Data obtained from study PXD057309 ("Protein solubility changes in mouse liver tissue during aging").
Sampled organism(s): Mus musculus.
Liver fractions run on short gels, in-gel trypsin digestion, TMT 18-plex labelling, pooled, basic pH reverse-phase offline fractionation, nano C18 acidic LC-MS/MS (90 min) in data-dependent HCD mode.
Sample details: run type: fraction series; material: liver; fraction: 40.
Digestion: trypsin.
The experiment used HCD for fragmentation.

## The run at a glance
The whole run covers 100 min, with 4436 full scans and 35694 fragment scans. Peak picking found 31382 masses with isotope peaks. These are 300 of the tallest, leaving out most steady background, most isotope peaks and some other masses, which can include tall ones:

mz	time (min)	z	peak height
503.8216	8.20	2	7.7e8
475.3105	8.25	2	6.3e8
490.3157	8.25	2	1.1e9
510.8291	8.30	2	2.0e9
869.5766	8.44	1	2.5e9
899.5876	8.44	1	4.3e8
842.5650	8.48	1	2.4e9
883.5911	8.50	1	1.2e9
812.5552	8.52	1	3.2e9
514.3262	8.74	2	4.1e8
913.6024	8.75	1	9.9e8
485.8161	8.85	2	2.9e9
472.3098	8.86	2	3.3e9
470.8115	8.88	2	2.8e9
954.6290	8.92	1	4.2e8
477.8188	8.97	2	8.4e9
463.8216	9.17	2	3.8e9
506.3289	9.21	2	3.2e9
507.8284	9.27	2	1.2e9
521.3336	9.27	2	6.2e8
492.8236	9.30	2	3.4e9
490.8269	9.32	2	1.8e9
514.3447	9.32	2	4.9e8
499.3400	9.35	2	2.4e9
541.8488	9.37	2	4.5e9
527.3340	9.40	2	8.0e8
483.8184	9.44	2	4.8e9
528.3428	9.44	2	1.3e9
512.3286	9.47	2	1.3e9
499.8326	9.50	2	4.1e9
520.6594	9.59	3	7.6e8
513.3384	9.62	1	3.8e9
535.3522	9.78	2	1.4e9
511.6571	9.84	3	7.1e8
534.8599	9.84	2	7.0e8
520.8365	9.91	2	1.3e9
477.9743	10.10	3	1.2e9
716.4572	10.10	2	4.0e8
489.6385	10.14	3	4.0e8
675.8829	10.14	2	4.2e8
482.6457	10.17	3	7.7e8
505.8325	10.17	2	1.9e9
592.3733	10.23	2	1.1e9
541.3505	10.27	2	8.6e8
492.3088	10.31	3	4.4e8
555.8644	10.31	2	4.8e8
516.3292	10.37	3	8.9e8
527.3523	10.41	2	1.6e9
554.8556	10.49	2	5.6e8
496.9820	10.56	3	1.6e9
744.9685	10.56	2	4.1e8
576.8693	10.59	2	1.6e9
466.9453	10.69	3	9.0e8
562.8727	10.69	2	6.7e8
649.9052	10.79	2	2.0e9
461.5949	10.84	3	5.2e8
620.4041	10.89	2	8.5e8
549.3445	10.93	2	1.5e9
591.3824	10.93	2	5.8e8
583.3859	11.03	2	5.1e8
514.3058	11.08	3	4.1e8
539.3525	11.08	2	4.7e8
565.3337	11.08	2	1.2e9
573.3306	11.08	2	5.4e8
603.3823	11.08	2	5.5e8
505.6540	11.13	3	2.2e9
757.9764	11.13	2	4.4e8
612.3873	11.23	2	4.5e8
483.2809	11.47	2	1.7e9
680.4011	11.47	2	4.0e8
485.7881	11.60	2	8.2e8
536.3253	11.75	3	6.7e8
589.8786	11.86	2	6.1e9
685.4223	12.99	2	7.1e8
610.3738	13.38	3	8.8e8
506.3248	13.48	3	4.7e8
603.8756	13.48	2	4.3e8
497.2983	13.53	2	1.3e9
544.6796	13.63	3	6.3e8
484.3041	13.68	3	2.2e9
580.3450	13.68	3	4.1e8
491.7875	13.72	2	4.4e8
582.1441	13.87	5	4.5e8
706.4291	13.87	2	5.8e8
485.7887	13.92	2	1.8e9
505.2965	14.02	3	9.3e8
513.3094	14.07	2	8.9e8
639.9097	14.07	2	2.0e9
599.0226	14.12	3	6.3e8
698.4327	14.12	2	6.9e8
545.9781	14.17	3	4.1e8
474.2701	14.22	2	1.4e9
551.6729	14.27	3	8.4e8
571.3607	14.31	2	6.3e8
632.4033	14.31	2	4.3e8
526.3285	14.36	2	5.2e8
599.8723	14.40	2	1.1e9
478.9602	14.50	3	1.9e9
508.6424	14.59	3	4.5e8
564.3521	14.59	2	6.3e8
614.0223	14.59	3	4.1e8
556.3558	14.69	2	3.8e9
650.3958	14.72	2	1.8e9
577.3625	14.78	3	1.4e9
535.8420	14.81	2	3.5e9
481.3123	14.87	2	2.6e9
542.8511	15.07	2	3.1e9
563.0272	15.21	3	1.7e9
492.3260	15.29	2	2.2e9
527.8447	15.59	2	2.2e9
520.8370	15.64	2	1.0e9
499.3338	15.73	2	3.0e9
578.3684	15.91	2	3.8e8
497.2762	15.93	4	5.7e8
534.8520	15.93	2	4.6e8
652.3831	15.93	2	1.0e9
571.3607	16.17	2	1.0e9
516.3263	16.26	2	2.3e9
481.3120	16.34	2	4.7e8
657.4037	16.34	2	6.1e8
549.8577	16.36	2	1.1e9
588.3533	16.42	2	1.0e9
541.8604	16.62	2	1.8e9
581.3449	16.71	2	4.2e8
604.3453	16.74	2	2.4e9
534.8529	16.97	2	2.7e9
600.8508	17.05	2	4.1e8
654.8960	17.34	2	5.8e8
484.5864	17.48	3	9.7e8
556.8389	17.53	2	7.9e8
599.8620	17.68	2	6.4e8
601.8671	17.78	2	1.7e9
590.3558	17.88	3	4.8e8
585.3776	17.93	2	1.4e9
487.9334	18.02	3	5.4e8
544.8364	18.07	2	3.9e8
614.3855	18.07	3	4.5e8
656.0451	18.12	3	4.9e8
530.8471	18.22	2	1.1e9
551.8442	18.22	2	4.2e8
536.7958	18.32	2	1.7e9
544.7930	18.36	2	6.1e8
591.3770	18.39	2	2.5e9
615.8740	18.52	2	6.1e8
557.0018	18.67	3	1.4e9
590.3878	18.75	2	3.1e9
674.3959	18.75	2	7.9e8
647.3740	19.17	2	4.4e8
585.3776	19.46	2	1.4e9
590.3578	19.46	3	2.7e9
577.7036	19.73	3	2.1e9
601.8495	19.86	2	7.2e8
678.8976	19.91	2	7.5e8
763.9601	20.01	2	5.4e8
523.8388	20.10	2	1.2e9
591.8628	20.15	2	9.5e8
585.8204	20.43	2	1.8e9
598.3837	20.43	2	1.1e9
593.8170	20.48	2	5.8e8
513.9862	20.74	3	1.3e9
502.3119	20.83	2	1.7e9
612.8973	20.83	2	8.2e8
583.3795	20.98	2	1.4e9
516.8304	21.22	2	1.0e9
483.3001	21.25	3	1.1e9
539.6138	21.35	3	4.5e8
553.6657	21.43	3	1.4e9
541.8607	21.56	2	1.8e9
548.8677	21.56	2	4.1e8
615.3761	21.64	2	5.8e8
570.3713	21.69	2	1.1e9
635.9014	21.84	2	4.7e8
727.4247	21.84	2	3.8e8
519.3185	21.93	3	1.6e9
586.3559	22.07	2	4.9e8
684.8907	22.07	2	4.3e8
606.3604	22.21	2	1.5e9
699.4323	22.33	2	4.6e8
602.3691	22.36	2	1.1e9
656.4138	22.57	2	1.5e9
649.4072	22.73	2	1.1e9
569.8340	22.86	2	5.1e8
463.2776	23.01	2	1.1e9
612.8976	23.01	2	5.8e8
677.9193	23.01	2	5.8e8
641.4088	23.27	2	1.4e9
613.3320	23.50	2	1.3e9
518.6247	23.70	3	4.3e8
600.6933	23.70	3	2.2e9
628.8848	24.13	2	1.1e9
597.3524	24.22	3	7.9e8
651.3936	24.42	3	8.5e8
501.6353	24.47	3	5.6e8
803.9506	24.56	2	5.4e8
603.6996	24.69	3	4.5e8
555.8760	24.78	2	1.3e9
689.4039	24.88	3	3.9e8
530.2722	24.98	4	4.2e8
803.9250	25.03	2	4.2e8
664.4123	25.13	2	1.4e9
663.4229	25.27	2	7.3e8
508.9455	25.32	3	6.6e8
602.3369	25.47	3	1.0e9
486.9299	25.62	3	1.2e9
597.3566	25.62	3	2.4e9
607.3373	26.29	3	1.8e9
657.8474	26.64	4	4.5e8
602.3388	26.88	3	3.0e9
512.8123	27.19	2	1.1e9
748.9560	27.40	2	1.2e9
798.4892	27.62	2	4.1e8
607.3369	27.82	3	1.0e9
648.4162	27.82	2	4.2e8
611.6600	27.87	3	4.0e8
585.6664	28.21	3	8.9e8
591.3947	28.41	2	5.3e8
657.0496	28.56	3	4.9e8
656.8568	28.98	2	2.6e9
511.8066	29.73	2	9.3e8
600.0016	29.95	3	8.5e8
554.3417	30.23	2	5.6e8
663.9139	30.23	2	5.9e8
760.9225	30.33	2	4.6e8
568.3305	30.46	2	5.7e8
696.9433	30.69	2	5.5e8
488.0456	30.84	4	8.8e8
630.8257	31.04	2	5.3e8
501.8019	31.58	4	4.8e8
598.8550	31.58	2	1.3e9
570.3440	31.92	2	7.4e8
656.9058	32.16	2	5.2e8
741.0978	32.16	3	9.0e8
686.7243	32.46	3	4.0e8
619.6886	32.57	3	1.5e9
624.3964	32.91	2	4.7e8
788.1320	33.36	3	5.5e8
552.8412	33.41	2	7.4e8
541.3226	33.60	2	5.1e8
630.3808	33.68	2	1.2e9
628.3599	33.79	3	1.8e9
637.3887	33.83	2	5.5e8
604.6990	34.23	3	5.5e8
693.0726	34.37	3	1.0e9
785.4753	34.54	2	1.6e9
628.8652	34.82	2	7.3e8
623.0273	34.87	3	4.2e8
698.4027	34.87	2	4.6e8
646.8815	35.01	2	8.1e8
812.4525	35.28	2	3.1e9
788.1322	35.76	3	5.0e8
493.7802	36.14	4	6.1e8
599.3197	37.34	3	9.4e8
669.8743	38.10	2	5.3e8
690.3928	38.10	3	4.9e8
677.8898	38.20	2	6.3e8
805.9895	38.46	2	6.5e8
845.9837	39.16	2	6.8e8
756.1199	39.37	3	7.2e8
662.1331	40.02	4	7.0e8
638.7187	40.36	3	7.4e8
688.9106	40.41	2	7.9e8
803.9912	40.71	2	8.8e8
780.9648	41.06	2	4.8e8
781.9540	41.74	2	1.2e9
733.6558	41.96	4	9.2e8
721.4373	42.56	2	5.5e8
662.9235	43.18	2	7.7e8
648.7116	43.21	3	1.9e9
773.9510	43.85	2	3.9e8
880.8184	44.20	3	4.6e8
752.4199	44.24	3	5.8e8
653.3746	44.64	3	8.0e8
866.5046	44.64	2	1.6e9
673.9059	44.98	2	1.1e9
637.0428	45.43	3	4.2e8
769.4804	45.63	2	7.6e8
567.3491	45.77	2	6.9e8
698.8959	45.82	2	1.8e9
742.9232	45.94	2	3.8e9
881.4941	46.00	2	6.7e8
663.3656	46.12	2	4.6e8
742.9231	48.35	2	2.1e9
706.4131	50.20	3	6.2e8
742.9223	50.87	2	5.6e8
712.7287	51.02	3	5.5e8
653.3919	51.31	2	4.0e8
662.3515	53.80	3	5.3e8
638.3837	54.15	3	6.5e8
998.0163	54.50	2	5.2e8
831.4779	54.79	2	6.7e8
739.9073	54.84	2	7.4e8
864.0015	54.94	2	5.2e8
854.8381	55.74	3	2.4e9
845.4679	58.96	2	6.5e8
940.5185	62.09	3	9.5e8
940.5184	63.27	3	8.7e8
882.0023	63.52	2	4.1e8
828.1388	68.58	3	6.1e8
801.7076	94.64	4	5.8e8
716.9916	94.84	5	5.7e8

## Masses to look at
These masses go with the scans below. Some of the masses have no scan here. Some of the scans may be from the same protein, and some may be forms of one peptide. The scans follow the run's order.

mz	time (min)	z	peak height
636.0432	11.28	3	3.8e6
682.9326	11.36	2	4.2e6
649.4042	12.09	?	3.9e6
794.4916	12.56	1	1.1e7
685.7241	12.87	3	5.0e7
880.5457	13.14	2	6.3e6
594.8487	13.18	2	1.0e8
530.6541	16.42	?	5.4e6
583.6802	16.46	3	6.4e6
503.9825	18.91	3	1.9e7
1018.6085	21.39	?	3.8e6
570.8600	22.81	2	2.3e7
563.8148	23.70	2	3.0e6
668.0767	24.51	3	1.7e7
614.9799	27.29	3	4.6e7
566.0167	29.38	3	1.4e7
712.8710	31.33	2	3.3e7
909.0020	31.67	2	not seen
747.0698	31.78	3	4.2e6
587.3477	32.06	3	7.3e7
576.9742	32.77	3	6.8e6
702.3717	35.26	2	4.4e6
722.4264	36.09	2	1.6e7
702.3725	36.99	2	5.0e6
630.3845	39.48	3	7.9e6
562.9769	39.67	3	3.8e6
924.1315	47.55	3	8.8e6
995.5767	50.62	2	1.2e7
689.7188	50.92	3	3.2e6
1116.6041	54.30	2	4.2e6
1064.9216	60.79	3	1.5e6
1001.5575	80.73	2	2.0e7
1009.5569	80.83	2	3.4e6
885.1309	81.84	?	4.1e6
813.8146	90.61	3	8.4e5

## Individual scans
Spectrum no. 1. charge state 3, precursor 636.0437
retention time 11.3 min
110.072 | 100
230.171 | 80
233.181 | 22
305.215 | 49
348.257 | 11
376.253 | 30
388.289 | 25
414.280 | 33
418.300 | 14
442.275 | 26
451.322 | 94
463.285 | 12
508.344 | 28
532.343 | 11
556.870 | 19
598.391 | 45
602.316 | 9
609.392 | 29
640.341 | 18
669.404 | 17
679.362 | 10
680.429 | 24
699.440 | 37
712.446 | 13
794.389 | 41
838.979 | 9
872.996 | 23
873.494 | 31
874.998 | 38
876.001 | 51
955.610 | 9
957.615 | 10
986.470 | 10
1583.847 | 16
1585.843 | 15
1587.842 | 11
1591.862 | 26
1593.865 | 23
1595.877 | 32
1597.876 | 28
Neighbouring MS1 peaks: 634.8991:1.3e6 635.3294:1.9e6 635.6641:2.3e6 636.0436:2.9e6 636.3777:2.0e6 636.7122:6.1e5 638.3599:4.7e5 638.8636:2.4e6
Assignment: [TMTpro]-ASSEDK[TMTpro]ATGK[TMTpro] (prob. 0.99)
Protein: Zinc finger protein 638 (Znf638, Q61464)
Marked peaks:
305.215 tag ion
348.257 a1
376.253 b1
451.322 y1
463.285 b2
508.344 y2
556.870 y5²⁺
609.392 y3
679.362 b4
680.429 y4
794.389 b5

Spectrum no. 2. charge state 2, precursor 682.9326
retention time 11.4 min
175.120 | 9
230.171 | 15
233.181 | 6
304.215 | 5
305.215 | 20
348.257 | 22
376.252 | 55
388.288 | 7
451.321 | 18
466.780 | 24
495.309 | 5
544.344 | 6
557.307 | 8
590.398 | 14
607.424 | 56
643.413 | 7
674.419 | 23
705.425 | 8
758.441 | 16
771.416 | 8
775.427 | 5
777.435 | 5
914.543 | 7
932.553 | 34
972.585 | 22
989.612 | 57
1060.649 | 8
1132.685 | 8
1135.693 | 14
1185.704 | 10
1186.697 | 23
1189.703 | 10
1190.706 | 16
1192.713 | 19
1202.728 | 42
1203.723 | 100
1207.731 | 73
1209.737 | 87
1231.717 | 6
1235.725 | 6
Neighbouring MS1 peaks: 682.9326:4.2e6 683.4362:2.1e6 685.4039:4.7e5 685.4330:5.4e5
Assignment: [TMTpro]-APAVDRK[TMTpro] (prob. 0.99)
Protein: Alkaline ceramidase 3 (Acer3, Q9D099)
Marked peaks:
305.215 tag ion
348.257 a1
376.252 b1
451.321 y1
495.309 y6²⁺
544.344 b3
590.398 y2-NH3
607.424 y2
643.413 b4
674.419 precursor-NH3²⁺
705.425 y3-NH3
758.441 b5
914.543 b6
972.585 y6-NH3
989.612 y6

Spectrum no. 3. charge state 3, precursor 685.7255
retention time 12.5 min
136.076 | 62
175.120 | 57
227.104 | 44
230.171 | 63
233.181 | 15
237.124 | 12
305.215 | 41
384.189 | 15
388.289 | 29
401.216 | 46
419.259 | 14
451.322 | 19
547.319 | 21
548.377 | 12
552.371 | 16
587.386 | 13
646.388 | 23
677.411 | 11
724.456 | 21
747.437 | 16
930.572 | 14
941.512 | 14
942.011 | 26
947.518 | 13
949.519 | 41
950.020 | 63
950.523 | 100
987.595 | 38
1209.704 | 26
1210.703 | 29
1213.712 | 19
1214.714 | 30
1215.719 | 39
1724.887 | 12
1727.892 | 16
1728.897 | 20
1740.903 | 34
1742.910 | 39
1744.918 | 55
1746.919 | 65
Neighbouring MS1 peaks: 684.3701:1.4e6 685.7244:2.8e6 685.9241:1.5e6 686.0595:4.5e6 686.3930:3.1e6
Assignment: [Acetyl]-TTYNNK[TMTpro]GPK[TMTpro]PER (prob. 0.90)
Protein: 4-hydroxyphenylpyruvate dioxygenase (Hpd, P49429)
Marked peaks:
136.076 immonium Y
175.120 y1
227.104 b2-H2O
305.215 tag ion
384.189 y3-NH3
401.216 y3
587.386 internal K[TMTpro]GP
930.572 y5
987.595 y6

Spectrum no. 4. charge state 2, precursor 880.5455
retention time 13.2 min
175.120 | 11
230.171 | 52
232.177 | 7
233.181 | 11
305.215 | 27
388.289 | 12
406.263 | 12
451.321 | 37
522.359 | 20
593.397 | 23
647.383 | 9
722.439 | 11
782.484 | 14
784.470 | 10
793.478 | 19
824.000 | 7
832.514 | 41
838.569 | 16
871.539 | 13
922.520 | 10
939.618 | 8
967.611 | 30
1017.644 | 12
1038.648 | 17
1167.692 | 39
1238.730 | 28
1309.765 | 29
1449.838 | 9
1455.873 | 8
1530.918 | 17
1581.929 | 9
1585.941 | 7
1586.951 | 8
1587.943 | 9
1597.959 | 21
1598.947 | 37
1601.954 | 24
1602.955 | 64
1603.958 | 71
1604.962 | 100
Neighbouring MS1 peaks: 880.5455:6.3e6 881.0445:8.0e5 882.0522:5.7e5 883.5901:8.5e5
Assignment: [TMTpro]-TK[TMTpro]EAEAAK[TMTpro] (prob. 0.99)
Protein: UBX domain-containing protein 4 (Ubxn4, Q8VCH8)
Marked peaks:
305.215 tag ion
406.263 b1
451.321 y1
522.359 y2
593.397 y3
722.439 y4
793.478 y5
838.569 b2
871.539 precursor-H2O²⁺
922.520 y6
939.618 a3
967.611 b3
1038.648 b4
1167.692 b5
1238.730 b6
1309.765 b7

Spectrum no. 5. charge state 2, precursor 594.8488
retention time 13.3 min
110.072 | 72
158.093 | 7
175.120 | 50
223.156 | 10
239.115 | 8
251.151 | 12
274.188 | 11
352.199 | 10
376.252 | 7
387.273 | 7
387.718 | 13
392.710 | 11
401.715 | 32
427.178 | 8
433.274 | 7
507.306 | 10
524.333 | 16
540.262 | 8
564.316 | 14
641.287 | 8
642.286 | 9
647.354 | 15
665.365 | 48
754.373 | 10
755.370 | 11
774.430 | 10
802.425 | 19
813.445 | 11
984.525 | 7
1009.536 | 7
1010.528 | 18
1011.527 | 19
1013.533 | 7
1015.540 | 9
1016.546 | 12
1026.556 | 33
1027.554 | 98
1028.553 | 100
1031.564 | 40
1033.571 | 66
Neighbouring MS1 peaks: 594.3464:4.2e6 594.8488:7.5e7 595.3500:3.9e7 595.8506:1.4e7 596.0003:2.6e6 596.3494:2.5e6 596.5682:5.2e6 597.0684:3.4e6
Assignment: [TMTpro]-AGMTHIVR (prob. 0.99)
Protein: Large ribosomal subunit protein uL3 (Rpl3, P27659)
Marked peaks:
110.072 immonium H
158.093 y1-NH3
175.120 y1
274.188 y2
352.199 internal THI
376.252 b1
387.273 y3
392.710 b5-H2O²⁺
401.715 b5²⁺
427.178 internal GMTH
433.274 b2
507.306 y4-NH3
524.333 y4
564.316 b3
647.354 b4-H2O
665.365 b4
774.430 a5
802.425 b5
813.445 y7

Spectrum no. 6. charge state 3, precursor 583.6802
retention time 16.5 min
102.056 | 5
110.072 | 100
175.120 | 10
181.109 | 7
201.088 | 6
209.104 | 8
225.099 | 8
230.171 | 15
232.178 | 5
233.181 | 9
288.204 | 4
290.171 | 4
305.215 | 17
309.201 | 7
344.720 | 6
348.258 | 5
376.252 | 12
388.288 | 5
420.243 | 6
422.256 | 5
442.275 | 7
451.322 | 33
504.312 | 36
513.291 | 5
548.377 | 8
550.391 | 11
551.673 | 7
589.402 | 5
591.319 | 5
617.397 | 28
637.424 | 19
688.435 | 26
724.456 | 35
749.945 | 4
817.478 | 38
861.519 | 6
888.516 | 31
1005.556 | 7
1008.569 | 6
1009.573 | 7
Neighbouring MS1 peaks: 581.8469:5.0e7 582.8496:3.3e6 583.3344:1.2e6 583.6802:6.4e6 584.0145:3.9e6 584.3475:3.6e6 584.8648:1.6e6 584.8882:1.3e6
Assignment: [TMTpro]-AQLAEAHSSVK[TMTpro] (prob. 0.99)
Protein: Phospholipid-transporting ATPase IF (Atp11b, Q6DFW5)
Marked peaks:
102.056 immonium E
110.072 immonium H
181.109 internal AH-CO
201.088 internal AE
209.104 internal AH
225.099 internal HS
305.215 tag ion
348.258 a1
376.252 b1
422.256 y5-H2O²⁺
451.322 y1
504.312 b2
513.291 b7²⁺
550.391 y2
589.402 a3
591.319 b9-H2O²⁺
617.397 b3
637.424 y3
688.435 b4
724.456 y4
817.478 b5
861.519 y5
888.516 b6

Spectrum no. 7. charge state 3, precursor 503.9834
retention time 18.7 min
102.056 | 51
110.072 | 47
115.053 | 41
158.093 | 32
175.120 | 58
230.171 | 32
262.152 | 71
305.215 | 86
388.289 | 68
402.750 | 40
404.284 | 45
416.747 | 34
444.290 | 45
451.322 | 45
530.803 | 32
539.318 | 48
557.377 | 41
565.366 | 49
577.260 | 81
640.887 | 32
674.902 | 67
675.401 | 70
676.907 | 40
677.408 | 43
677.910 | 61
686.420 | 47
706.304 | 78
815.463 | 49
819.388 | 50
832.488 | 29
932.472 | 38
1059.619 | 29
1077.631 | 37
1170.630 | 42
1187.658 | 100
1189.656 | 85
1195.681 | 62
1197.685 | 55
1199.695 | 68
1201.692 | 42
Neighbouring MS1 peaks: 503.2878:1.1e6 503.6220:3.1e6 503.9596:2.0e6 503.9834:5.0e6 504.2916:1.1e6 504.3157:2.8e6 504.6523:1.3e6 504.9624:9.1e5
Assignment: [TMTpro]-RIEELNK[TMTpro] (prob. 0.98)
Protein: Metastasis-associated protein MTA2 (Mta2, Q9R190) (or a close relative)
Marked peaks:
102.056 immonium E
305.215 tag ion
416.747 b4²⁺
451.322 y1
557.377 b2-NH3
565.366 y2
686.420 b3-NH3
815.463 b4-NH3
832.488 b4
1059.619 b6

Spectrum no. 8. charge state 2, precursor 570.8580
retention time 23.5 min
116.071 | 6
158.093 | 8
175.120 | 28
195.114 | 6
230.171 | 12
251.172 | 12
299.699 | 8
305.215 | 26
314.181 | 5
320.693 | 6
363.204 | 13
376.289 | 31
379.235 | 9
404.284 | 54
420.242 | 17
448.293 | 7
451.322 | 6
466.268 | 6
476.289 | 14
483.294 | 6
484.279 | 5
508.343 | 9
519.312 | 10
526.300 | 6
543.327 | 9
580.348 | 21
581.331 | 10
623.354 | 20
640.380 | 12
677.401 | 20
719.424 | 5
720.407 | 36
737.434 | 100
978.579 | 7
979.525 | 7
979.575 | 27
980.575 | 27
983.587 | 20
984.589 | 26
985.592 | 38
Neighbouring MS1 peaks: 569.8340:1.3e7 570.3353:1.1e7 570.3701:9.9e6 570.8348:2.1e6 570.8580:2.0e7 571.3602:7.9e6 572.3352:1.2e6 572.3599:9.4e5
Assignment: [TMTpro]-VPPPALSR (prob. 0.98)
Protein: Eukaryotic translation initiation factor 3 subunit A (Eif3a, P23116)
Marked peaks:
158.093 y1-NH3
175.120 y1
195.114 internal PP
305.215 tag ion
320.693 y6²⁺
363.204 internal PPPA
376.289 a1
379.235 internal PPAL
404.284 b1
466.268 internal PPALS
476.289 internal PPPAL
526.300 y5-NH3
543.327 y5
623.354 y6-NH3
640.380 y6
719.424 y7-H2O
720.407 y7-NH3
737.434 y7

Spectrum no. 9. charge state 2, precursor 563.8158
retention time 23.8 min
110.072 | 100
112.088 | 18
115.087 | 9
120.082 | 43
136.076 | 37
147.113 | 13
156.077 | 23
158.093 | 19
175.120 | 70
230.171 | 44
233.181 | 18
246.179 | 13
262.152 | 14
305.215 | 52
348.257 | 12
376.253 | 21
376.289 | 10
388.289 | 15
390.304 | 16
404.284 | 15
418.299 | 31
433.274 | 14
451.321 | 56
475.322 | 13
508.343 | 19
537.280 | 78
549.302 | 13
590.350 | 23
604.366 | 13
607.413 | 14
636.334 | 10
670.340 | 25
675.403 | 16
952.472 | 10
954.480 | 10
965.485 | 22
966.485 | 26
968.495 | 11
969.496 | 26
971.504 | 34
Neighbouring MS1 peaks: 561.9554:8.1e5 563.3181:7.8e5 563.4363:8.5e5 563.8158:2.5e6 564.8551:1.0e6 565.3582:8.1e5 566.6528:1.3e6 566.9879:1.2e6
Assignment: [TMTpro]-LGDFGSAR (prob. 0.95)
Protein: Serine/threonine-protein kinase Nek3 (Nek3, Q9R0A5)
Marked peaks:
112.088 immonium R-NH3
120.082 immonium F
158.093 y1-NH3
175.120 y1
305.215 tag ion
390.304 a1
418.299 b1
475.322 b2
537.280 y5
590.350 b3

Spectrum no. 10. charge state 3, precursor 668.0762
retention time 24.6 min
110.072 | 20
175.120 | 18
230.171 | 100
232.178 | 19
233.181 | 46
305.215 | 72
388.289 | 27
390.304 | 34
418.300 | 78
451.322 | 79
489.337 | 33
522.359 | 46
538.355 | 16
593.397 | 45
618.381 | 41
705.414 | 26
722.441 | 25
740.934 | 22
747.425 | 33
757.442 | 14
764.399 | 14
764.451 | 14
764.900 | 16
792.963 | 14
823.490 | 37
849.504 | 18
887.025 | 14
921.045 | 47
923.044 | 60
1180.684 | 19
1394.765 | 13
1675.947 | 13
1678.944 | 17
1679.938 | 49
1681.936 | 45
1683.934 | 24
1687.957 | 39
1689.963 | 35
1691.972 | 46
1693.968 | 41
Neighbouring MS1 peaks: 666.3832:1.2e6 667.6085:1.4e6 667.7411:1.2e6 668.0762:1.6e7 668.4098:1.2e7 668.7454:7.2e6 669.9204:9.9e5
Assignment: [TMTpro]-LAEEK[TMTpro]TEAAK[TMTpro] (prob. 0.99)
Protein: Eukaryotic translation initiation factor 3 subunit A (Eif3a, P23116)
Marked peaks:
305.215 tag ion
390.304 a1
418.300 b1
451.322 y1
489.337 b2
522.359 y2
593.397 y3
618.381 b3
705.414 b7²⁺
722.441 y4
740.934 b8²⁺
747.425 b4
757.442 y8²⁺
792.963 y9²⁺
823.490 y5

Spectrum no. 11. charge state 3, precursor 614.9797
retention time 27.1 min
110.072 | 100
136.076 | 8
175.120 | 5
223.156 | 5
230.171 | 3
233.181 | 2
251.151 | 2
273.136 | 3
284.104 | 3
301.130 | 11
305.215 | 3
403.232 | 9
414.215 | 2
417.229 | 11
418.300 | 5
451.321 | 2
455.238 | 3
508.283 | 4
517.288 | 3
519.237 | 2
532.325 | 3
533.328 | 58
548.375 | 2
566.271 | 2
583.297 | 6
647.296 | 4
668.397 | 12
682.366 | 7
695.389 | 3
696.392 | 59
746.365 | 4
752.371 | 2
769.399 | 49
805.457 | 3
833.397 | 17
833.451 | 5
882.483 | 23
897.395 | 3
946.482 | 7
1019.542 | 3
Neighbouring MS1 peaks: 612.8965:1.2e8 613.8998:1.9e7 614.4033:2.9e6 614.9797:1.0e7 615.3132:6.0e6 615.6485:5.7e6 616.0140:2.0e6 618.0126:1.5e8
Assignment: [TMTpro]-LDYHISVQNM[Oxidation]M[Oxidation]R (prob. 0.99)
Protein: ATP synthase peripheral stalk subunit b, mitochondrial (Atp5pb, Q9CQQ7)
Marked peaks:
110.072 immonium H
136.076 immonium Y
175.120 y1
223.156 internal HI-CO
251.151 internal HI
273.136 internal YH-CO
301.130 internal YH
305.215 tag ion
414.215 internal YHI
417.229 b4²⁺
418.300 b1
508.283 b6-H2O²⁺
517.288 b6²⁺
519.237 y4-CH4SO
533.328 b2
647.296 y10-NH3²⁺
668.397 a3
696.392 b3
746.365 y6-CH4SO
805.457 a4
833.397 y7-CH4SO
833.451 b4
897.395 y7
946.482 y8-CH4SO

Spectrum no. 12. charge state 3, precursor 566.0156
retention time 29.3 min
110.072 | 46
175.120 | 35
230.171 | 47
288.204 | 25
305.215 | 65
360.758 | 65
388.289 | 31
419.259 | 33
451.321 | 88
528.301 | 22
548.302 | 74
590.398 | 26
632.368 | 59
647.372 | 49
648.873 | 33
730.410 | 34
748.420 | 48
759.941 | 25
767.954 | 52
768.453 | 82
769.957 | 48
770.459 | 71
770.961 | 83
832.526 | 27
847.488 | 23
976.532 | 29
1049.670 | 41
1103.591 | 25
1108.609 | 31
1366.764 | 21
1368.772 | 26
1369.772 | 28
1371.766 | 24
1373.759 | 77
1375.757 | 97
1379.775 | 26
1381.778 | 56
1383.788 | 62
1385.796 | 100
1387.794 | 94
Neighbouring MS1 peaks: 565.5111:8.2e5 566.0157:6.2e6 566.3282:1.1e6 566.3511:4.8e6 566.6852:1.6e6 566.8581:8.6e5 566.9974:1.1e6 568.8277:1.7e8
Assignment: [TMTpro]-NEVTVELRK[TMTpro] (prob. 0.99)
Protein: Importin subunit alpha-4 (Kpna3, O35344)
Marked peaks:
305.215 tag ion
360.758 y3²⁺
419.259 b1
451.321 y1
548.302 b2
590.398 y2-NH3
647.372 b3
730.410 b4-H2O
748.420 b4
832.526 y4-NH3
847.488 b5
976.532 b6
1049.670 y6

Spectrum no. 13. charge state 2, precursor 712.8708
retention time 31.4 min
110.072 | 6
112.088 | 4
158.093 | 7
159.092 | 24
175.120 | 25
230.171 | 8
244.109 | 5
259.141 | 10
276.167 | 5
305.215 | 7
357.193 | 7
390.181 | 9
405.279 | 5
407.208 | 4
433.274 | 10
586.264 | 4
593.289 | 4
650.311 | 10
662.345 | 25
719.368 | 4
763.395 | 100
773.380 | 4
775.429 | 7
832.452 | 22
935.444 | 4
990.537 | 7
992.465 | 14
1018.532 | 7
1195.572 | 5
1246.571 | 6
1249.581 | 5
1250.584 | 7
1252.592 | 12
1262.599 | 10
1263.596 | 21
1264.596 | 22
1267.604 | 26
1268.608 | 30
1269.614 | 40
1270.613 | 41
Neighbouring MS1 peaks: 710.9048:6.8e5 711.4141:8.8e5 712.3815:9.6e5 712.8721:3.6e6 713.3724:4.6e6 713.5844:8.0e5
Assignment: [TMTpro]-QGGDLGWMTR (prob. 0.99)
Protein: Peptidyl-prolyl cis-trans isomerase NIMA-interacting 4 (Pin4, Q9CWW6)
Marked peaks:
112.088 immonium R-NH3
158.093 y1-NH3
159.092 immonium W
175.120 y1
244.109 internal GW
259.141 y2-NH3
276.167 y2
305.215 tag ion
357.193 internal LGW
390.181 y3-NH3
405.279 a1
407.208 y3
433.274 b1
593.289 y4
650.311 y5
662.345 b4
763.395 y6
775.429 b5
832.452 b6
935.444 y8
990.537 a7
992.465 y9
1018.532 b7

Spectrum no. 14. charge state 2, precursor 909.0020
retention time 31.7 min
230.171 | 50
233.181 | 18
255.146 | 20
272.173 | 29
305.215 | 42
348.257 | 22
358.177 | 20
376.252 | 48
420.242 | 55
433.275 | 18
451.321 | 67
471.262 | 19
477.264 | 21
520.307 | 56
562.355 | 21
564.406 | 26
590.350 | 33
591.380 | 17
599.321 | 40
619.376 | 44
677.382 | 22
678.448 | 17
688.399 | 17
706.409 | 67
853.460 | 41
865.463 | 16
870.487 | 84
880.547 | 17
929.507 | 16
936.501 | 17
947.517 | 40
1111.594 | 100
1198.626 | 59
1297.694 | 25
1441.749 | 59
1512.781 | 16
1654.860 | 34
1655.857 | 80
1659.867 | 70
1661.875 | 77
Assignment: [TMTpro]-AGSVSPGSPPYLQPR (prob. 0.99)
Protein: Tensin-2 (Tns2, Q8CGB6)
Marked peaks:
255.146 y2-NH3
272.173 y2
305.215 tag ion
348.257 a1
358.177 internal PPY
376.252 b1
433.275 b2
471.262 internal PPYL
520.307 b3
591.380 a4
599.321 internal PPYLQ
619.376 b4
688.399 b5-H2O
706.409 b5
853.460 y7-NH3
870.487 y7
929.507 b8-H2O
947.517 b8
1111.594 y10
1198.626 y11
1297.694 y12
1441.749 y14
Another precursor seems to contribute: [TMTpro]-DGLSTSATTNLK[TMTpro], 2+, precursor 908.52. Ions: y1 451.321, b2 477.264, y2 564.406, b3 590.350, b4 677.382, y3 678.448, b6 865.463, y5 880.547, b7 936.501

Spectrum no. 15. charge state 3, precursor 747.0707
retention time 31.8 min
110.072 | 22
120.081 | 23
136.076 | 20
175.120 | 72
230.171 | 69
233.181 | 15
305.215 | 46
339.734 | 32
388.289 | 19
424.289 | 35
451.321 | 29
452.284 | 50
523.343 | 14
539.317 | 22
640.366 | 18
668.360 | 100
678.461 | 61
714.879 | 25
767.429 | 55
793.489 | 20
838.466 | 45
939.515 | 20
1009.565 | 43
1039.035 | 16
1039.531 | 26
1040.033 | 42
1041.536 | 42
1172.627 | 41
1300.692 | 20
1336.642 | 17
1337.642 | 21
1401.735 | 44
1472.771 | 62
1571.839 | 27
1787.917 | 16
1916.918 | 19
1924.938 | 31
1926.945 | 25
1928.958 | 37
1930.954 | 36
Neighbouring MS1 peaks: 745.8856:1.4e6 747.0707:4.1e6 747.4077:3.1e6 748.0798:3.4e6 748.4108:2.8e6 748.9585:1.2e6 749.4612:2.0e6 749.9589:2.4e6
Assignment: [TMTpro]-FSEVATQYSEDK[TMTpro]AR (prob. 0.99)
Protein: Peptidyl-prolyl cis-trans isomerase NIMA-interacting 4 (Pin4, Q9CWW6)
Marked peaks:
120.081 immonium F
136.076 immonium Y
175.120 y1
305.215 tag ion
339.734 y3²⁺
424.289 a1
452.284 b1
539.317 b2
640.366 a3
668.360 b3
678.461 y3
767.429 b4
793.489 y4
838.466 b5
939.515 b6
1009.565 y6
1172.627 y7
1300.692 y8
1401.735 y9
1472.771 y10
1571.839 y11
1787.917 y13

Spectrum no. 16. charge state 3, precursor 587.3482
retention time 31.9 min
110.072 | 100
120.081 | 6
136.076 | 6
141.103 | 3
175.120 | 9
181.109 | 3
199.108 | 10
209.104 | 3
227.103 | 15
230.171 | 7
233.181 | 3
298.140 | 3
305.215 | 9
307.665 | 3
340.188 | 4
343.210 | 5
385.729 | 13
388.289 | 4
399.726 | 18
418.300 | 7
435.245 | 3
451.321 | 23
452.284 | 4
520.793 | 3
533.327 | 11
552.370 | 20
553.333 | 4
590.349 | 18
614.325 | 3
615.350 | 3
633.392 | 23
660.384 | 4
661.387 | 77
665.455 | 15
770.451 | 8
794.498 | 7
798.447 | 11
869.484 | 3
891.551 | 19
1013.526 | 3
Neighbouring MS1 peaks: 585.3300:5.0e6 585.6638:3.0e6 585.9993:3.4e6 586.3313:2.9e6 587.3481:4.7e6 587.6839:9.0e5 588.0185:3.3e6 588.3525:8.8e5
Assignment: [TMTpro]-LDGAHAPELTK[TMTpro] (prob. 0.99)
Protein: Glutaredoxin-3 (Glrx3, Q9CQM9)
Marked peaks:
110.072 immonium H
181.109 internal AH-CO
199.108 internal PE-CO
209.104 internal AH
227.103 internal PE
298.140 internal APE
305.215 tag ion
340.188 internal PEL
399.726 b5²⁺
418.300 b1
435.245 b6²⁺
451.321 y1
533.327 b2
552.370 y2
590.349 b3
633.392 a4
661.387 b4
665.455 y3
770.451 a5
794.498 y4
798.447 b5
869.484 b6
891.551 y5

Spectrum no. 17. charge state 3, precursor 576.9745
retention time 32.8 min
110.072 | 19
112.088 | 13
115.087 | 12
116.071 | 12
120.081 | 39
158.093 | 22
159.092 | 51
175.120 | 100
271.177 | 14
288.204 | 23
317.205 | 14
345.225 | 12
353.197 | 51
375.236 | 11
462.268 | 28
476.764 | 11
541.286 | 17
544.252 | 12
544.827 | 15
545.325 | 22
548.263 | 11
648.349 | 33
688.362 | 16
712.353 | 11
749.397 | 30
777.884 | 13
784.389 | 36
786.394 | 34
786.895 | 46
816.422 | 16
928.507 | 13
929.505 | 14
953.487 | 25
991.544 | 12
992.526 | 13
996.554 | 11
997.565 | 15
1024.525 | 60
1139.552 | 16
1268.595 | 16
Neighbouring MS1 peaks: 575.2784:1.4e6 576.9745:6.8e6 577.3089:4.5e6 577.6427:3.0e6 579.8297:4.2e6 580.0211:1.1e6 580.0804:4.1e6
Assignment: [TMTpro]-REDAGFTWSSLR (prob. 0.99)
Protein: Lactotransferrin (Ltf, P08071)
Marked peaks:
112.088 immonium R-NH3
120.081 immonium F
158.093 y1-NH3
159.092 immonium W
175.120 y1
271.177 y2-NH3
288.204 y2
353.197 b3²⁺
375.236 y3
462.268 y4
541.286 b7²⁺
648.349 y5
688.362 b3-NH3
712.353 b10-H2O²⁺
749.397 y6
816.422 b5-NH3
953.487 y8
1024.525 y9
1139.552 y10
1268.595 y11

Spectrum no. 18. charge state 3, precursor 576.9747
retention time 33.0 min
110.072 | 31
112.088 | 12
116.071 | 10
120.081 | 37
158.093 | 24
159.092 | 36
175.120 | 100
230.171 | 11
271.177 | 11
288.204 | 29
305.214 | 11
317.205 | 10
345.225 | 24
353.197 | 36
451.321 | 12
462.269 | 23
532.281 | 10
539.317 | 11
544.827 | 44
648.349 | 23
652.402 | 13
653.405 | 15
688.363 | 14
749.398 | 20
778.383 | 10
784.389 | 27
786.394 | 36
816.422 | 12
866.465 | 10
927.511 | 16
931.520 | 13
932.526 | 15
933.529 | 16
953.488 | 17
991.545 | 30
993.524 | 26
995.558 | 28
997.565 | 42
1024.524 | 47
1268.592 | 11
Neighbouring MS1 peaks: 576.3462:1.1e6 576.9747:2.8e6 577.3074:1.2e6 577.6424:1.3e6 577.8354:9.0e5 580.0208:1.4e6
Same precursor as scan 17 and at about the same time. The peaks in common include scan 17's y1, y2, y4, y5, y6, y8, y9 and y11.
Assignment: [TMTpro]-REDAGFTWSSLR (prob. 0.99)
Protein: Lactotransferrin (Ltf, P08071)
Marked peaks:
112.088 immonium R-NH3
120.081 immonium F
158.093 y1-NH3
159.092 immonium W
175.120 y1
271.177 y2-NH3
288.204 y2
305.214 tag ion
353.197 b3²⁺
462.269 y4
532.281 b7-H2O²⁺
648.349 y5
688.363 b3-NH3
749.398 y6
816.422 b5-NH3
953.488 y8
1024.524 y9
1268.592 y11

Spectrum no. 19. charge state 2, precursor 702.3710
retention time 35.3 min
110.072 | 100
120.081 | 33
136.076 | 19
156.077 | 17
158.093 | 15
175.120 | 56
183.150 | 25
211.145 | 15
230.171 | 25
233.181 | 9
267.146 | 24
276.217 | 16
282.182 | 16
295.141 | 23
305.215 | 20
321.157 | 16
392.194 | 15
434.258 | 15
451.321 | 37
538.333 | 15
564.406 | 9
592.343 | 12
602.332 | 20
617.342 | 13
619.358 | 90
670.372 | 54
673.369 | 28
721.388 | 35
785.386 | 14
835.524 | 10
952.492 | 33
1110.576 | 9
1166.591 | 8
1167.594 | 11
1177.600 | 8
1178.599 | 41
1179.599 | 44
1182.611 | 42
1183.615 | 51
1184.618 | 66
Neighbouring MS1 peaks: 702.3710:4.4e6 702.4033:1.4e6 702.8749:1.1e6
Assignment: [TMTpro]-M[Oxidation]GFEPLAYR (prob. 0.90)
Protein: 4-hydroxyphenylpyruvate dioxygenase (Hpd, P49429)
Marked peaks:
120.081 immonium F
136.076 immonium Y
158.093 y1-NH3
175.120 y1
282.182 internal PLA
305.215 tag ion
321.157 y2-NH3
392.194 y3-NH3
592.343 b3-CH4SO
602.332 y5-NH3
619.358 y5
670.372 precursor-CH4SO²⁺
721.388 b4-CH4SO
785.386 b4
952.492 y8

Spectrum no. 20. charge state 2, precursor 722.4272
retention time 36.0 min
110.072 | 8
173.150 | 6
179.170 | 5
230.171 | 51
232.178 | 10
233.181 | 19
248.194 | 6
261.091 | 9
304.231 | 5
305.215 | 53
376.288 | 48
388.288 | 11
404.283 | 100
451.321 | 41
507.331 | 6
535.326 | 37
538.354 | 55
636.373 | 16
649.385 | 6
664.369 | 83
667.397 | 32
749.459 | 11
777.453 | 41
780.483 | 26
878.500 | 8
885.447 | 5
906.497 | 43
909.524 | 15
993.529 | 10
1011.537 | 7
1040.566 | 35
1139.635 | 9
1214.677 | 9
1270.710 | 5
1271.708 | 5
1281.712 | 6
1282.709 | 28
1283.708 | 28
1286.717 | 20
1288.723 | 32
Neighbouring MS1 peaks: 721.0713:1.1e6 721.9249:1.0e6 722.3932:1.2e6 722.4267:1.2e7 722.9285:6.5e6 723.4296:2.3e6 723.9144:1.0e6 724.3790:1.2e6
Assignment: [TMTpro]-VMELESK[TMTpro] (prob. 0.99)
Protein: Platelet-activating factor acetylhydrolase IB subunit beta (Pafah1b1, P63005)
Marked peaks:
261.091 internal ME
305.215 tag ion
376.288 a1
404.283 b1
451.321 y1
507.331 a2
535.326 b2
538.354 y2
636.373 a3
649.385 y3-H2O
664.369 b3
667.397 y3
749.459 a4
777.453 b4
780.483 y4
878.500 a5
906.497 b5
909.524 y5
993.529 b6
1040.566 y6

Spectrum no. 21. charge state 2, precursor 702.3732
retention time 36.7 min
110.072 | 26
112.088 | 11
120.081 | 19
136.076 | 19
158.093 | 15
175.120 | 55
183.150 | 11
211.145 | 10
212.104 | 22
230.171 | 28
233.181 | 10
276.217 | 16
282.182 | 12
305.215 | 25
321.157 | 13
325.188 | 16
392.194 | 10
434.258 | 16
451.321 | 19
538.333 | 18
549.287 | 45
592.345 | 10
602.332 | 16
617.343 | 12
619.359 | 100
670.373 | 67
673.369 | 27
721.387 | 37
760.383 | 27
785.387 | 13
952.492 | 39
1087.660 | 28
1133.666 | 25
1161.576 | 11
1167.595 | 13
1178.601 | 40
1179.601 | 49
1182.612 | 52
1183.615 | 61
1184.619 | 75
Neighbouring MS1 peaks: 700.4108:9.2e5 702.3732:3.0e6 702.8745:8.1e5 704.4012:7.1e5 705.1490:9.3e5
Same precursor as scan 19. The peaks in common include that scan's b4, y1, y5 and y8.
Assignment: [TMTpro]-M[Oxidation]GFEPLAYR (prob. 0.90)
Protein: 4-hydroxyphenylpyruvate dioxygenase (Hpd, P49429)
Marked peaks:
112.088 immonium R-NH3
120.081 immonium F
136.076 immonium Y
158.093 y1-NH3
175.120 y1
282.182 internal PLA
305.215 tag ion
321.157 y2-NH3
392.194 y3-NH3
592.345 b3-CH4SO
602.332 y5-NH3
619.359 y5
670.373 precursor-CH4SO²⁺
721.387 b4-CH4SO
785.387 b4
952.492 y8

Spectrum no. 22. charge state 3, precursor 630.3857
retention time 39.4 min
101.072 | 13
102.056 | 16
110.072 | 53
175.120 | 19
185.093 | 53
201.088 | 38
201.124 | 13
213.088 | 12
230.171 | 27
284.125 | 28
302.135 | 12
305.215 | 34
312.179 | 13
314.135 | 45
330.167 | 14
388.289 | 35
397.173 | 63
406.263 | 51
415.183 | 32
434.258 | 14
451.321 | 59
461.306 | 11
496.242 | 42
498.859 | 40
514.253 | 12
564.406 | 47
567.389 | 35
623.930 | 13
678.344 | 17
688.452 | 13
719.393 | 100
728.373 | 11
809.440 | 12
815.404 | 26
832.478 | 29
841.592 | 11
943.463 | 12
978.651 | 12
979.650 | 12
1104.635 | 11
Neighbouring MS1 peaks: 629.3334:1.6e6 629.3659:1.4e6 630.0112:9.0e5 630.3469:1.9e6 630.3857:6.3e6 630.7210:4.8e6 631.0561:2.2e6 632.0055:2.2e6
Assignment: [Acetyl]-AAETVELHK[TMTpro]LK[TMTpro] (prob. 0.99)
Protein: SAP domain-containing ribonucleoprotein (Sarnp, Q9D1J3)
Marked peaks:
102.056 immonium E
110.072 immonium H
185.093 b2
201.088 internal AE
201.124 internal TV
284.125 internal AET-H2O
302.135 internal AET
305.215 tag ion
314.135 b3
330.167 internal ETV
397.173 b4-H2O
415.183 b4
451.321 y1
496.242 b5-H2O
498.859 y3²⁺
514.253 b5
564.406 y2
567.389 y4²⁺
623.930 y5²⁺
688.452 y6²⁺

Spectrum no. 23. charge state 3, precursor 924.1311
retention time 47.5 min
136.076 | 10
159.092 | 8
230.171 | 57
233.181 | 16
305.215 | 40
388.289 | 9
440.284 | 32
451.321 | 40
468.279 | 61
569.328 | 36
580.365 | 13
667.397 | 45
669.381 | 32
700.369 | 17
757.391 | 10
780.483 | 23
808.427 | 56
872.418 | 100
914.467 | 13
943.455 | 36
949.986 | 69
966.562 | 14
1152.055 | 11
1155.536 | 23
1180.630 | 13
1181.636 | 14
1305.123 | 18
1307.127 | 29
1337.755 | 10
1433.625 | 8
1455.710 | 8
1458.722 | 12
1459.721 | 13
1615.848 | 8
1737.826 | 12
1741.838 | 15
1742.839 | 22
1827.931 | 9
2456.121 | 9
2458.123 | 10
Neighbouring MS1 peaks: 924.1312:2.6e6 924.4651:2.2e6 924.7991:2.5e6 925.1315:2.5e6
Assignment: [TMTpro]-YTMGDAPDYDRSQWLSEK[TMTpro] (prob. 0.99)
Protein: Glutathione S-transferase Mu 2 (Gstm2, P15626) (or a close relative)
Marked peaks:
136.076 immonium Y
159.092 immonium W
305.215 tag ion
440.284 a1
451.321 y1
468.279 b1
569.328 b2
580.365 y2
667.397 y3
669.381 y8²⁺
700.369 b3
757.391 b4
780.483 y4
808.427 y10²⁺
872.418 b5
914.467 y12²⁺
943.455 b6
949.986 y13²⁺
966.562 y5
1152.055 y17²⁺
1155.536 b8
1337.755 y8
1433.625 b10
1615.848 y10
1827.931 y12

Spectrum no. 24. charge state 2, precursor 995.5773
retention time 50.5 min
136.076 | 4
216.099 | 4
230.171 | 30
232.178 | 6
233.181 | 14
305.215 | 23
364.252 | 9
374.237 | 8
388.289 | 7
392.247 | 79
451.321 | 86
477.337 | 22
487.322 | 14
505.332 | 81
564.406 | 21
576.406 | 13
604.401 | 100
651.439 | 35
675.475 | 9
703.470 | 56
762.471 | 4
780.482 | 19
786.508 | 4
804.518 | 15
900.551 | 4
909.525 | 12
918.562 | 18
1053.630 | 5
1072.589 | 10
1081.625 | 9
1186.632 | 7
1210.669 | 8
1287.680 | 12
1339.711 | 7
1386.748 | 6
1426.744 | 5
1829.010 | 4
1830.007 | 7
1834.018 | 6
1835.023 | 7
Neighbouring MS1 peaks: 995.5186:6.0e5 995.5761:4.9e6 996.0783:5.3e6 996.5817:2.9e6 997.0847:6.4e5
Assignment: [TMTpro]-SIVVTNYEESIK[TMTpro] (prob. 0.99)
Protein: 4-hydroxyphenylpyruvate dioxygenase (Hpd, P49429)
Marked peaks:
136.076 immonium Y
216.099 internal TN
305.215 tag ion
364.252 a1
392.247 b1
451.321 y1
477.337 a2
487.322 b2-H2O
505.332 b2
564.406 y2
576.406 a3
604.401 b3
651.439 y3
675.475 a4
703.470 b4
762.471 y4-H2O
780.482 y4
786.508 b5-H2O
804.518 b5
900.551 b6-H2O
909.525 y5
918.562 b6
1053.630 a7
1072.589 y6
1081.625 b7
1186.632 y7
1210.669 b8
1287.680 y8
1339.711 b9
1386.748 y9
1426.744 b10

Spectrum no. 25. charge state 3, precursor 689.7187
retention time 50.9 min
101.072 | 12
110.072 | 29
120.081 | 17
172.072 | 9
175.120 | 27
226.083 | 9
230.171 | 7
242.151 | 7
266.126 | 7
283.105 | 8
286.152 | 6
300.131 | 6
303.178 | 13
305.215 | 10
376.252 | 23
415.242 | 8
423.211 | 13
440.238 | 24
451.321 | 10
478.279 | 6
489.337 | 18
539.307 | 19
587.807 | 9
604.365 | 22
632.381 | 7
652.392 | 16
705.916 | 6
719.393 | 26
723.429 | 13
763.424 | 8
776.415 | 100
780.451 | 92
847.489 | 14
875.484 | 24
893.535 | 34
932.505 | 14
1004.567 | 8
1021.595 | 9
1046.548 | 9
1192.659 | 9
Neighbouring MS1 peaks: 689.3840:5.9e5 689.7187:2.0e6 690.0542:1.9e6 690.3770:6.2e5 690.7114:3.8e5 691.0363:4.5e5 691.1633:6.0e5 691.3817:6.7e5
Assignment: [TMTpro]-ALDDGVGNQLGALVHQR (prob. 0.99)
Protein: Far upstream element (FUSE) binding protein 3 (Fubp3, Q3TIX6)
Marked peaks:
101.072 immonium Q
110.072 immonium H
172.072 internal GN
175.120 y1
242.151 internal QL
266.126 internal HQ
286.152 y2-NH3
300.131 internal GNQ
303.178 y2
305.215 tag ion
376.252 b1
423.211 y3-NH3
440.238 y3
478.279 internal LVHQ
489.337 b2
539.307 y4
604.365 b3
652.392 y5
719.393 b4
723.429 y6
763.424 y7-NH3
776.415 b5
780.451 y7
847.489 a6
875.484 b6
893.535 y8
932.505 b7
1004.567 y9-NH3
1021.595 y9
1046.548 b8
1192.659 y11

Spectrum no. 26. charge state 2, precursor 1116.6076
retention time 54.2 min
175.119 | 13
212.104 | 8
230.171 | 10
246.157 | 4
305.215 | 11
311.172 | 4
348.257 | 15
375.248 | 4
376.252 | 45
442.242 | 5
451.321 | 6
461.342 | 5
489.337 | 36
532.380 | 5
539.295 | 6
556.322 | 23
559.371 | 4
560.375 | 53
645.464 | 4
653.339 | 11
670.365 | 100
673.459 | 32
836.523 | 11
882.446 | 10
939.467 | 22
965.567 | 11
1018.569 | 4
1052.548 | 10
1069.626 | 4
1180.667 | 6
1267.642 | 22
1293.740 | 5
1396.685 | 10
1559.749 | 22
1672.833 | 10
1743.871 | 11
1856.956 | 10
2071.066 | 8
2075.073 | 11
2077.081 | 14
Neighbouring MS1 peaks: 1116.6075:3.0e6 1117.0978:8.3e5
Assignment: [TMTpro]-ALAIYESQLGPDNPNVAR (prob. 0.99)
Protein: Kinesin light chain 4 (Klc4, Q9DBS5)
Marked peaks:
175.119 y1
212.104 internal NP
246.157 y2
305.215 tag ion
311.172 internal PNV
348.257 a1
376.252 b1
442.242 y4-NH3
461.342 a2
489.337 b2
532.380 a3
539.295 y5-NH3
556.322 y5
560.375 b3
645.464 a4
653.339 y6-NH3
670.365 y6
673.459 b4
836.523 b5
882.446 y8
939.467 y9
965.567 b6
1052.548 y10
1180.667 b8
1267.642 y12
1293.740 b9
1396.685 y13
1559.749 y14
1672.833 y15
1743.871 y16
1856.956 y17

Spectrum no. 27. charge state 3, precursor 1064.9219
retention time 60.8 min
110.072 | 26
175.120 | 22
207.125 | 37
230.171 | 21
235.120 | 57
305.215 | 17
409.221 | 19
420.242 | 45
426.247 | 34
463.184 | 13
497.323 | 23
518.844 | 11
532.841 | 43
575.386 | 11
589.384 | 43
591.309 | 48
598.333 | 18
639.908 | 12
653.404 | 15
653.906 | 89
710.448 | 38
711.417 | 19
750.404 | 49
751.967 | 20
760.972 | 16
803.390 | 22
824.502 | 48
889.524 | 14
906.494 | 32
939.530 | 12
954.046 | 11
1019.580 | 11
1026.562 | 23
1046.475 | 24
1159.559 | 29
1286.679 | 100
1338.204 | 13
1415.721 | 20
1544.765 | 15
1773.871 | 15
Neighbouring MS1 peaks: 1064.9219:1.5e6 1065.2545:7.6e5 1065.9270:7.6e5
Assignment: [TMTpro]-K[TMTpro]QQAIELTQEEPYSDIIATPGPR (prob. 0.99)
Protein: Double-strand-break repair protein rad21 homolog (Rad21, Q61550)
Marked peaks:
175.120 y1
305.215 tag ion
409.221 y4-NH3
426.247 y4
463.184 internal PYSD
497.323 b3²⁺
532.841 b4²⁺
589.384 b5²⁺
598.333 y6
653.906 b6²⁺
710.448 b7²⁺
711.417 y7
751.967 b8-H2O²⁺
760.972 b8²⁺
824.502 y8
889.524 b10²⁺
939.530 y9
954.046 b11²⁺
1026.562 y10
1286.679 y12
1415.721 y13
1544.765 y14
1773.871 y16

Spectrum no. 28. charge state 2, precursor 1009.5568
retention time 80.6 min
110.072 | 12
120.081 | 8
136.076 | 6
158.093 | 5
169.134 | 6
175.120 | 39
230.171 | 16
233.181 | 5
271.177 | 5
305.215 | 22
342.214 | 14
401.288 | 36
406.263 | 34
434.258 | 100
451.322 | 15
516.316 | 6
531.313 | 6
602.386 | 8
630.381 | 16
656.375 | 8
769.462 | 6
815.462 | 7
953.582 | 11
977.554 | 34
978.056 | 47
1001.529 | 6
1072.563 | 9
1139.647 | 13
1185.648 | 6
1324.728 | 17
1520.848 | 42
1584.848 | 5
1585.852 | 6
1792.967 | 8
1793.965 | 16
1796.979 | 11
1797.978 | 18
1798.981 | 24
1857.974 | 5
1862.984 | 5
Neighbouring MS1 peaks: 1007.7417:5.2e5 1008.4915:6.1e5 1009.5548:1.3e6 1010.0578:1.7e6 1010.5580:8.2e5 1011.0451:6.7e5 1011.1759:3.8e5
Assignment: [TMTpro]-EPVGQGEALLGM[Oxidation]DLLR (prob. 0.99)
Protein: Secernin-2 (Scrn2, Q8VCA8)
Marked peaks:
158.093 y1-NH3
175.120 y1
271.177 y2-NH3
305.215 tag ion
401.288 y3
406.263 a1
434.258 b1
516.316 y4
531.313 b2
602.386 a3
630.381 b3
656.375 y6-CH4SO
769.462 y7-CH4SO
815.462 b5
953.582 y9-CH4SO
977.554 precursor-CH4SO²⁺
978.056 precursor-CH4SO²⁺ 13C
1001.529 b7
1072.563 b8
1139.647 y11-CH4SO
1185.648 b9
1324.728 y13-CH4SO
1520.848 y15-CH4SO
1584.848 y15
1585.852 y15 13C

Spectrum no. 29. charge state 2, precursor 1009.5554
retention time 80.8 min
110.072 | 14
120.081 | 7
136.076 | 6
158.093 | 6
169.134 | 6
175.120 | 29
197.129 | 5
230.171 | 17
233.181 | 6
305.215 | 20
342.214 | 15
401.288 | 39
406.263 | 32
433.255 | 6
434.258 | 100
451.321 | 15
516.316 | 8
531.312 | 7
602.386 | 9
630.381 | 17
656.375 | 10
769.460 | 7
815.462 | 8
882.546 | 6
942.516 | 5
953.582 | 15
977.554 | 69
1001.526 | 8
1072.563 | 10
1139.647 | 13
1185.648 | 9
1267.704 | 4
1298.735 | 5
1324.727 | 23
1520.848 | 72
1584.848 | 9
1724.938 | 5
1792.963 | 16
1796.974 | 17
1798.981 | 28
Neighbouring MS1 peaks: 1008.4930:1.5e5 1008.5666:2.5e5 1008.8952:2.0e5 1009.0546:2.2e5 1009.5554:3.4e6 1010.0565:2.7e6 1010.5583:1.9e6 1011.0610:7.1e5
Same precursor as scan 28 and at about the same time. Shared peaks include that scan's b5, b7, b8, b9, y1, y3, y4 and y15.
Assignment: [TMTpro]-EPVGQGEALLGM[Oxidation]DLLR (prob. 0.99)
Protein: Secernin-2 (Scrn2, Q8VCA8)
Marked peaks:
158.093 y1-NH3
169.134 internal PV-CO
175.120 y1
197.129 internal PV
305.215 tag ion
401.288 y3
406.263 a1
434.258 b1
516.316 y4
531.312 b2
602.386 a3
630.381 b3
656.375 y6-CH4SO
769.460 y7-CH4SO
815.462 b5
882.546 y8-CH4SO
953.582 y9-CH4SO
977.554 precursor-CH4SO²⁺
1001.526 b7
1072.563 b8
1139.647 y11-CH4SO
1185.648 b9
1267.704 y12-CH4SO
1298.735 b10
1324.727 y13-CH4SO
1520.848 y15-CH4SO
1584.848 y15

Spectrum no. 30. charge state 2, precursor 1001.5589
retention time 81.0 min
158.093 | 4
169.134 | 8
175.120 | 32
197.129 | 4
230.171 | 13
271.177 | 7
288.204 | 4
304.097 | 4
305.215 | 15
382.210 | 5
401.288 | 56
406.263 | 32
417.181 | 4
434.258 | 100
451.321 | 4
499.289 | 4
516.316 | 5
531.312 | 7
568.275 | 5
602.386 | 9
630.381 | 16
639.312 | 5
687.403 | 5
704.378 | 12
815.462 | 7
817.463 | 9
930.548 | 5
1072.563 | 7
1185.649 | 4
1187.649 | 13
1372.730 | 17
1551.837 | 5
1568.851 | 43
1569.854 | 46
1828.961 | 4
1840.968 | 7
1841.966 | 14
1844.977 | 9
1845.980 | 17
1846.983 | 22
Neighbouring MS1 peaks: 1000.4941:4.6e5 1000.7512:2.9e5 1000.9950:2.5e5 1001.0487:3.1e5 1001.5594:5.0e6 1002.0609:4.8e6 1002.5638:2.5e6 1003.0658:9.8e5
Relative to scan 29, this peptide measures about 15.99 Da lighter. Shared peaks include that scan's b2, b3, b5, b8, b9, y1, y3 and y4. Moved by the same mass: scan 29's y15 to 1568.851.
Assignment: [TMTpro]-EPVGQGEALLGMDLLR (prob. 0.99)
Protein: Secernin-2 (Scrn2, Q8VCA8)
Marked peaks:
158.093 y1-NH3
169.134 internal PV-CO
175.120 y1
197.129 internal PV
271.177 y2-NH3
288.204 y2
304.097 internal GMD
305.215 tag ion
382.210 internal PVGQ
401.288 y3
406.263 a1
417.181 internal LGMD
434.258 b1
499.289 y4-NH3
516.316 y4
531.312 b2
568.275 internal PVGQGE
602.386 a3
630.381 b3
687.403 b4
704.378 y6
815.462 b5
817.463 y7
930.548 y8
1072.563 b8
1185.649 b9
1187.649 y11
1372.730 y13
1551.837 y15-NH3
1568.851 y15
1569.854 y15 13C

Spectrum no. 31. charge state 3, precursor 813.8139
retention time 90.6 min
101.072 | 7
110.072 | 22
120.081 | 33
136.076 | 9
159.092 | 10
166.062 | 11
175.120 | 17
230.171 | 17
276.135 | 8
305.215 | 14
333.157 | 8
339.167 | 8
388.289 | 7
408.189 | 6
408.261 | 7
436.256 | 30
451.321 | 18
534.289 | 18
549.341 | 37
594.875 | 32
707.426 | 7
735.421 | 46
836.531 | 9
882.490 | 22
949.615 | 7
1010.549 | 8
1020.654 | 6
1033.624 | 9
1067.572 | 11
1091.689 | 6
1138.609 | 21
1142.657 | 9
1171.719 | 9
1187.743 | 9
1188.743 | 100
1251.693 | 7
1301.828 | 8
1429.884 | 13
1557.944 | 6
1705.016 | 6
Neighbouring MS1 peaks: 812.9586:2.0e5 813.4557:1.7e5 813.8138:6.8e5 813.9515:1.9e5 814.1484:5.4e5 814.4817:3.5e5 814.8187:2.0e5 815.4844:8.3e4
Assignment: [TMTpro]-MLWFQGAIPAAIASAK[TMTpro]R (prob. 0.99)
Protein: UBX domain-containing protein 4 (Ubxn4, Q8VCH8)
Marked peaks:
101.072 immonium Q
120.081 immonium F
159.092 immonium W
175.120 y1
276.135 internal FQ
305.215 tag ion
333.157 internal FQG
408.261 a1
436.256 b1
549.341 b2
594.875 y9²⁺
707.426 a3
735.421 b3
836.531 y5
882.490 b4
949.615 y6
1010.549 b5
1020.654 y7
1067.572 b6
1091.689 y8
1138.609 b7
1171.719 y9-NH3
1188.743 y9
1251.693 b8
1301.828 y10
1429.884 y12
1557.944 y13
1705.016 y14

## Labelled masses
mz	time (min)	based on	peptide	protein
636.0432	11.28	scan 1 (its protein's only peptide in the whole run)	[TMTpro]-ASSEDK[TMTpro]ATGK[TMTpro]	Znf638 (rests on one peptide)
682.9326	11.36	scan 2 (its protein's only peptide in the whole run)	[TMTpro]-APAVDRK[TMTpro]	Acer3 (rests on one peptide)
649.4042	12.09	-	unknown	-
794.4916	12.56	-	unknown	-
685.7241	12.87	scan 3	[Acetyl]-TTYNNK[TMTpro]GPK[TMTpro]PER	Hpd
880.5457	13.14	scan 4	[TMTpro]-TK[TMTpro]EAEAAK[TMTpro]	Ubxn4
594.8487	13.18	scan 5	[TMTpro]-AGMTHIVR	Rpl3
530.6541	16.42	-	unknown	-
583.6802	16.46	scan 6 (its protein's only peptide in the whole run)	[TMTpro]-AQLAEAHSSVK[TMTpro]	Atp11b (rests on one peptide)
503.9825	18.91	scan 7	[TMTpro]-RIEELNK[TMTpro]	Mta2 (or a close relative)
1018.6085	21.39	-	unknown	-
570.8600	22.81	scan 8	[TMTpro]-VPPPALSR	Eif3a
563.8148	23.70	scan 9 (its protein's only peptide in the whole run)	[TMTpro]-LGDFGSAR	Nek3 (rests on one peptide)
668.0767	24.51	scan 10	[TMTpro]-LAEEK[TMTpro]TEAAK[TMTpro]	Eif3a
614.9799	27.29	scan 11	[TMTpro]-LDYHISVQNM[Oxidation]M[Oxidation]R	Atp5pb
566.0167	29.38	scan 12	[TMTpro]-NEVTVELRK[TMTpro]	Kpna3
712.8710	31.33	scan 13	[TMTpro]-QGGDLGWMTR	Pin4
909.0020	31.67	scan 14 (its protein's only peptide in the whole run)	[TMTpro]-AGSVSPGSPPYLQPR	Tns2 (rests on one peptide)
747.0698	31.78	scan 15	[TMTpro]-FSEVATQYSEDK[TMTpro]AR	Pin4
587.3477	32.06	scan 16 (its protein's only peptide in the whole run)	[TMTpro]-LDGAHAPELTK[TMTpro]	Glrx3 (rests on one peptide)
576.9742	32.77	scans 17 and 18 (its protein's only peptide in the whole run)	[TMTpro]-REDAGFTWSSLR	Ltf (rests on one peptide)
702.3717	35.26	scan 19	[TMTpro]-M[Oxidation]GFEPLAYR	Hpd
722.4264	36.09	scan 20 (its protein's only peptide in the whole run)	[TMTpro]-VMELESK[TMTpro]	Pafah1b1 (rests on one peptide)
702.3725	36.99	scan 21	[TMTpro]-M[Oxidation]GFEPLAYR	Hpd
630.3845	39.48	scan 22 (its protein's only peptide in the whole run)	[Acetyl]-AAETVELHK[TMTpro]LK[TMTpro]	Sarnp (rests on one peptide)
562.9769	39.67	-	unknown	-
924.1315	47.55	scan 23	[TMTpro]-YTMGDAPDYDRSQWLSEK[TMTpro]	Gstm2 (or a close relative)
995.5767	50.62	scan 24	[TMTpro]-SIVVTNYEESIK[TMTpro]	Hpd
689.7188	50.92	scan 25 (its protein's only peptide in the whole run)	[TMTpro]-ALDDGVGNQLGALVHQR	Fubp3 (rests on one peptide)
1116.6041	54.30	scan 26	[TMTpro]-ALAIYESQLGPDNPNVAR	Klc4
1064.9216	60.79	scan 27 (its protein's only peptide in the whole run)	[TMTpro]-K[TMTpro]QQAIELTQEEPYSDIIATPGPR	Rad21 (rests on one peptide)
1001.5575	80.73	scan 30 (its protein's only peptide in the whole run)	[TMTpro]-EPVGQGEALLGMDLLR	Scrn2 (rests on one peptide)
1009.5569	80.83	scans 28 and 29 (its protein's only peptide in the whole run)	[TMTpro]-EPVGQGEALLGM[Oxidation]DLLR	Scrn2 (rests on one peptide)
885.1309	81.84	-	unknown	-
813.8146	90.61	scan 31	[TMTpro]-MLWFQGAIPAAIASAK[TMTpro]R	Ubxn4

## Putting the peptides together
- Scans 3, 19, 21 and 24: 3 peptides of 4-hydroxyphenylpyruvate dioxygenase (Hpd, P49429). These scans cover residues 2-13, 40-48 and 226-237 of its 393 residues.
- Scans 4 and 31: 2 peptides of UBX domain-containing protein 4 (Ubxn4, Q8VCH8). These scans cover residues 1-17 and 285-292 of its 506 residues.
- Scans 8 and 10: 2 peptides of Eukaryotic translation initiation factor 3 subunit A (Eif3a, P23116). These scans cover residues 96-105 and 1294-1301 of its 1344 residues.
- Scans 13 and 15: 2 peptides of Peptidyl-prolyl cis-trans isomerase NIMA-interacting 4 (Pin4, Q9CWW6). These scans cover residues 64-87 of its 131 residues.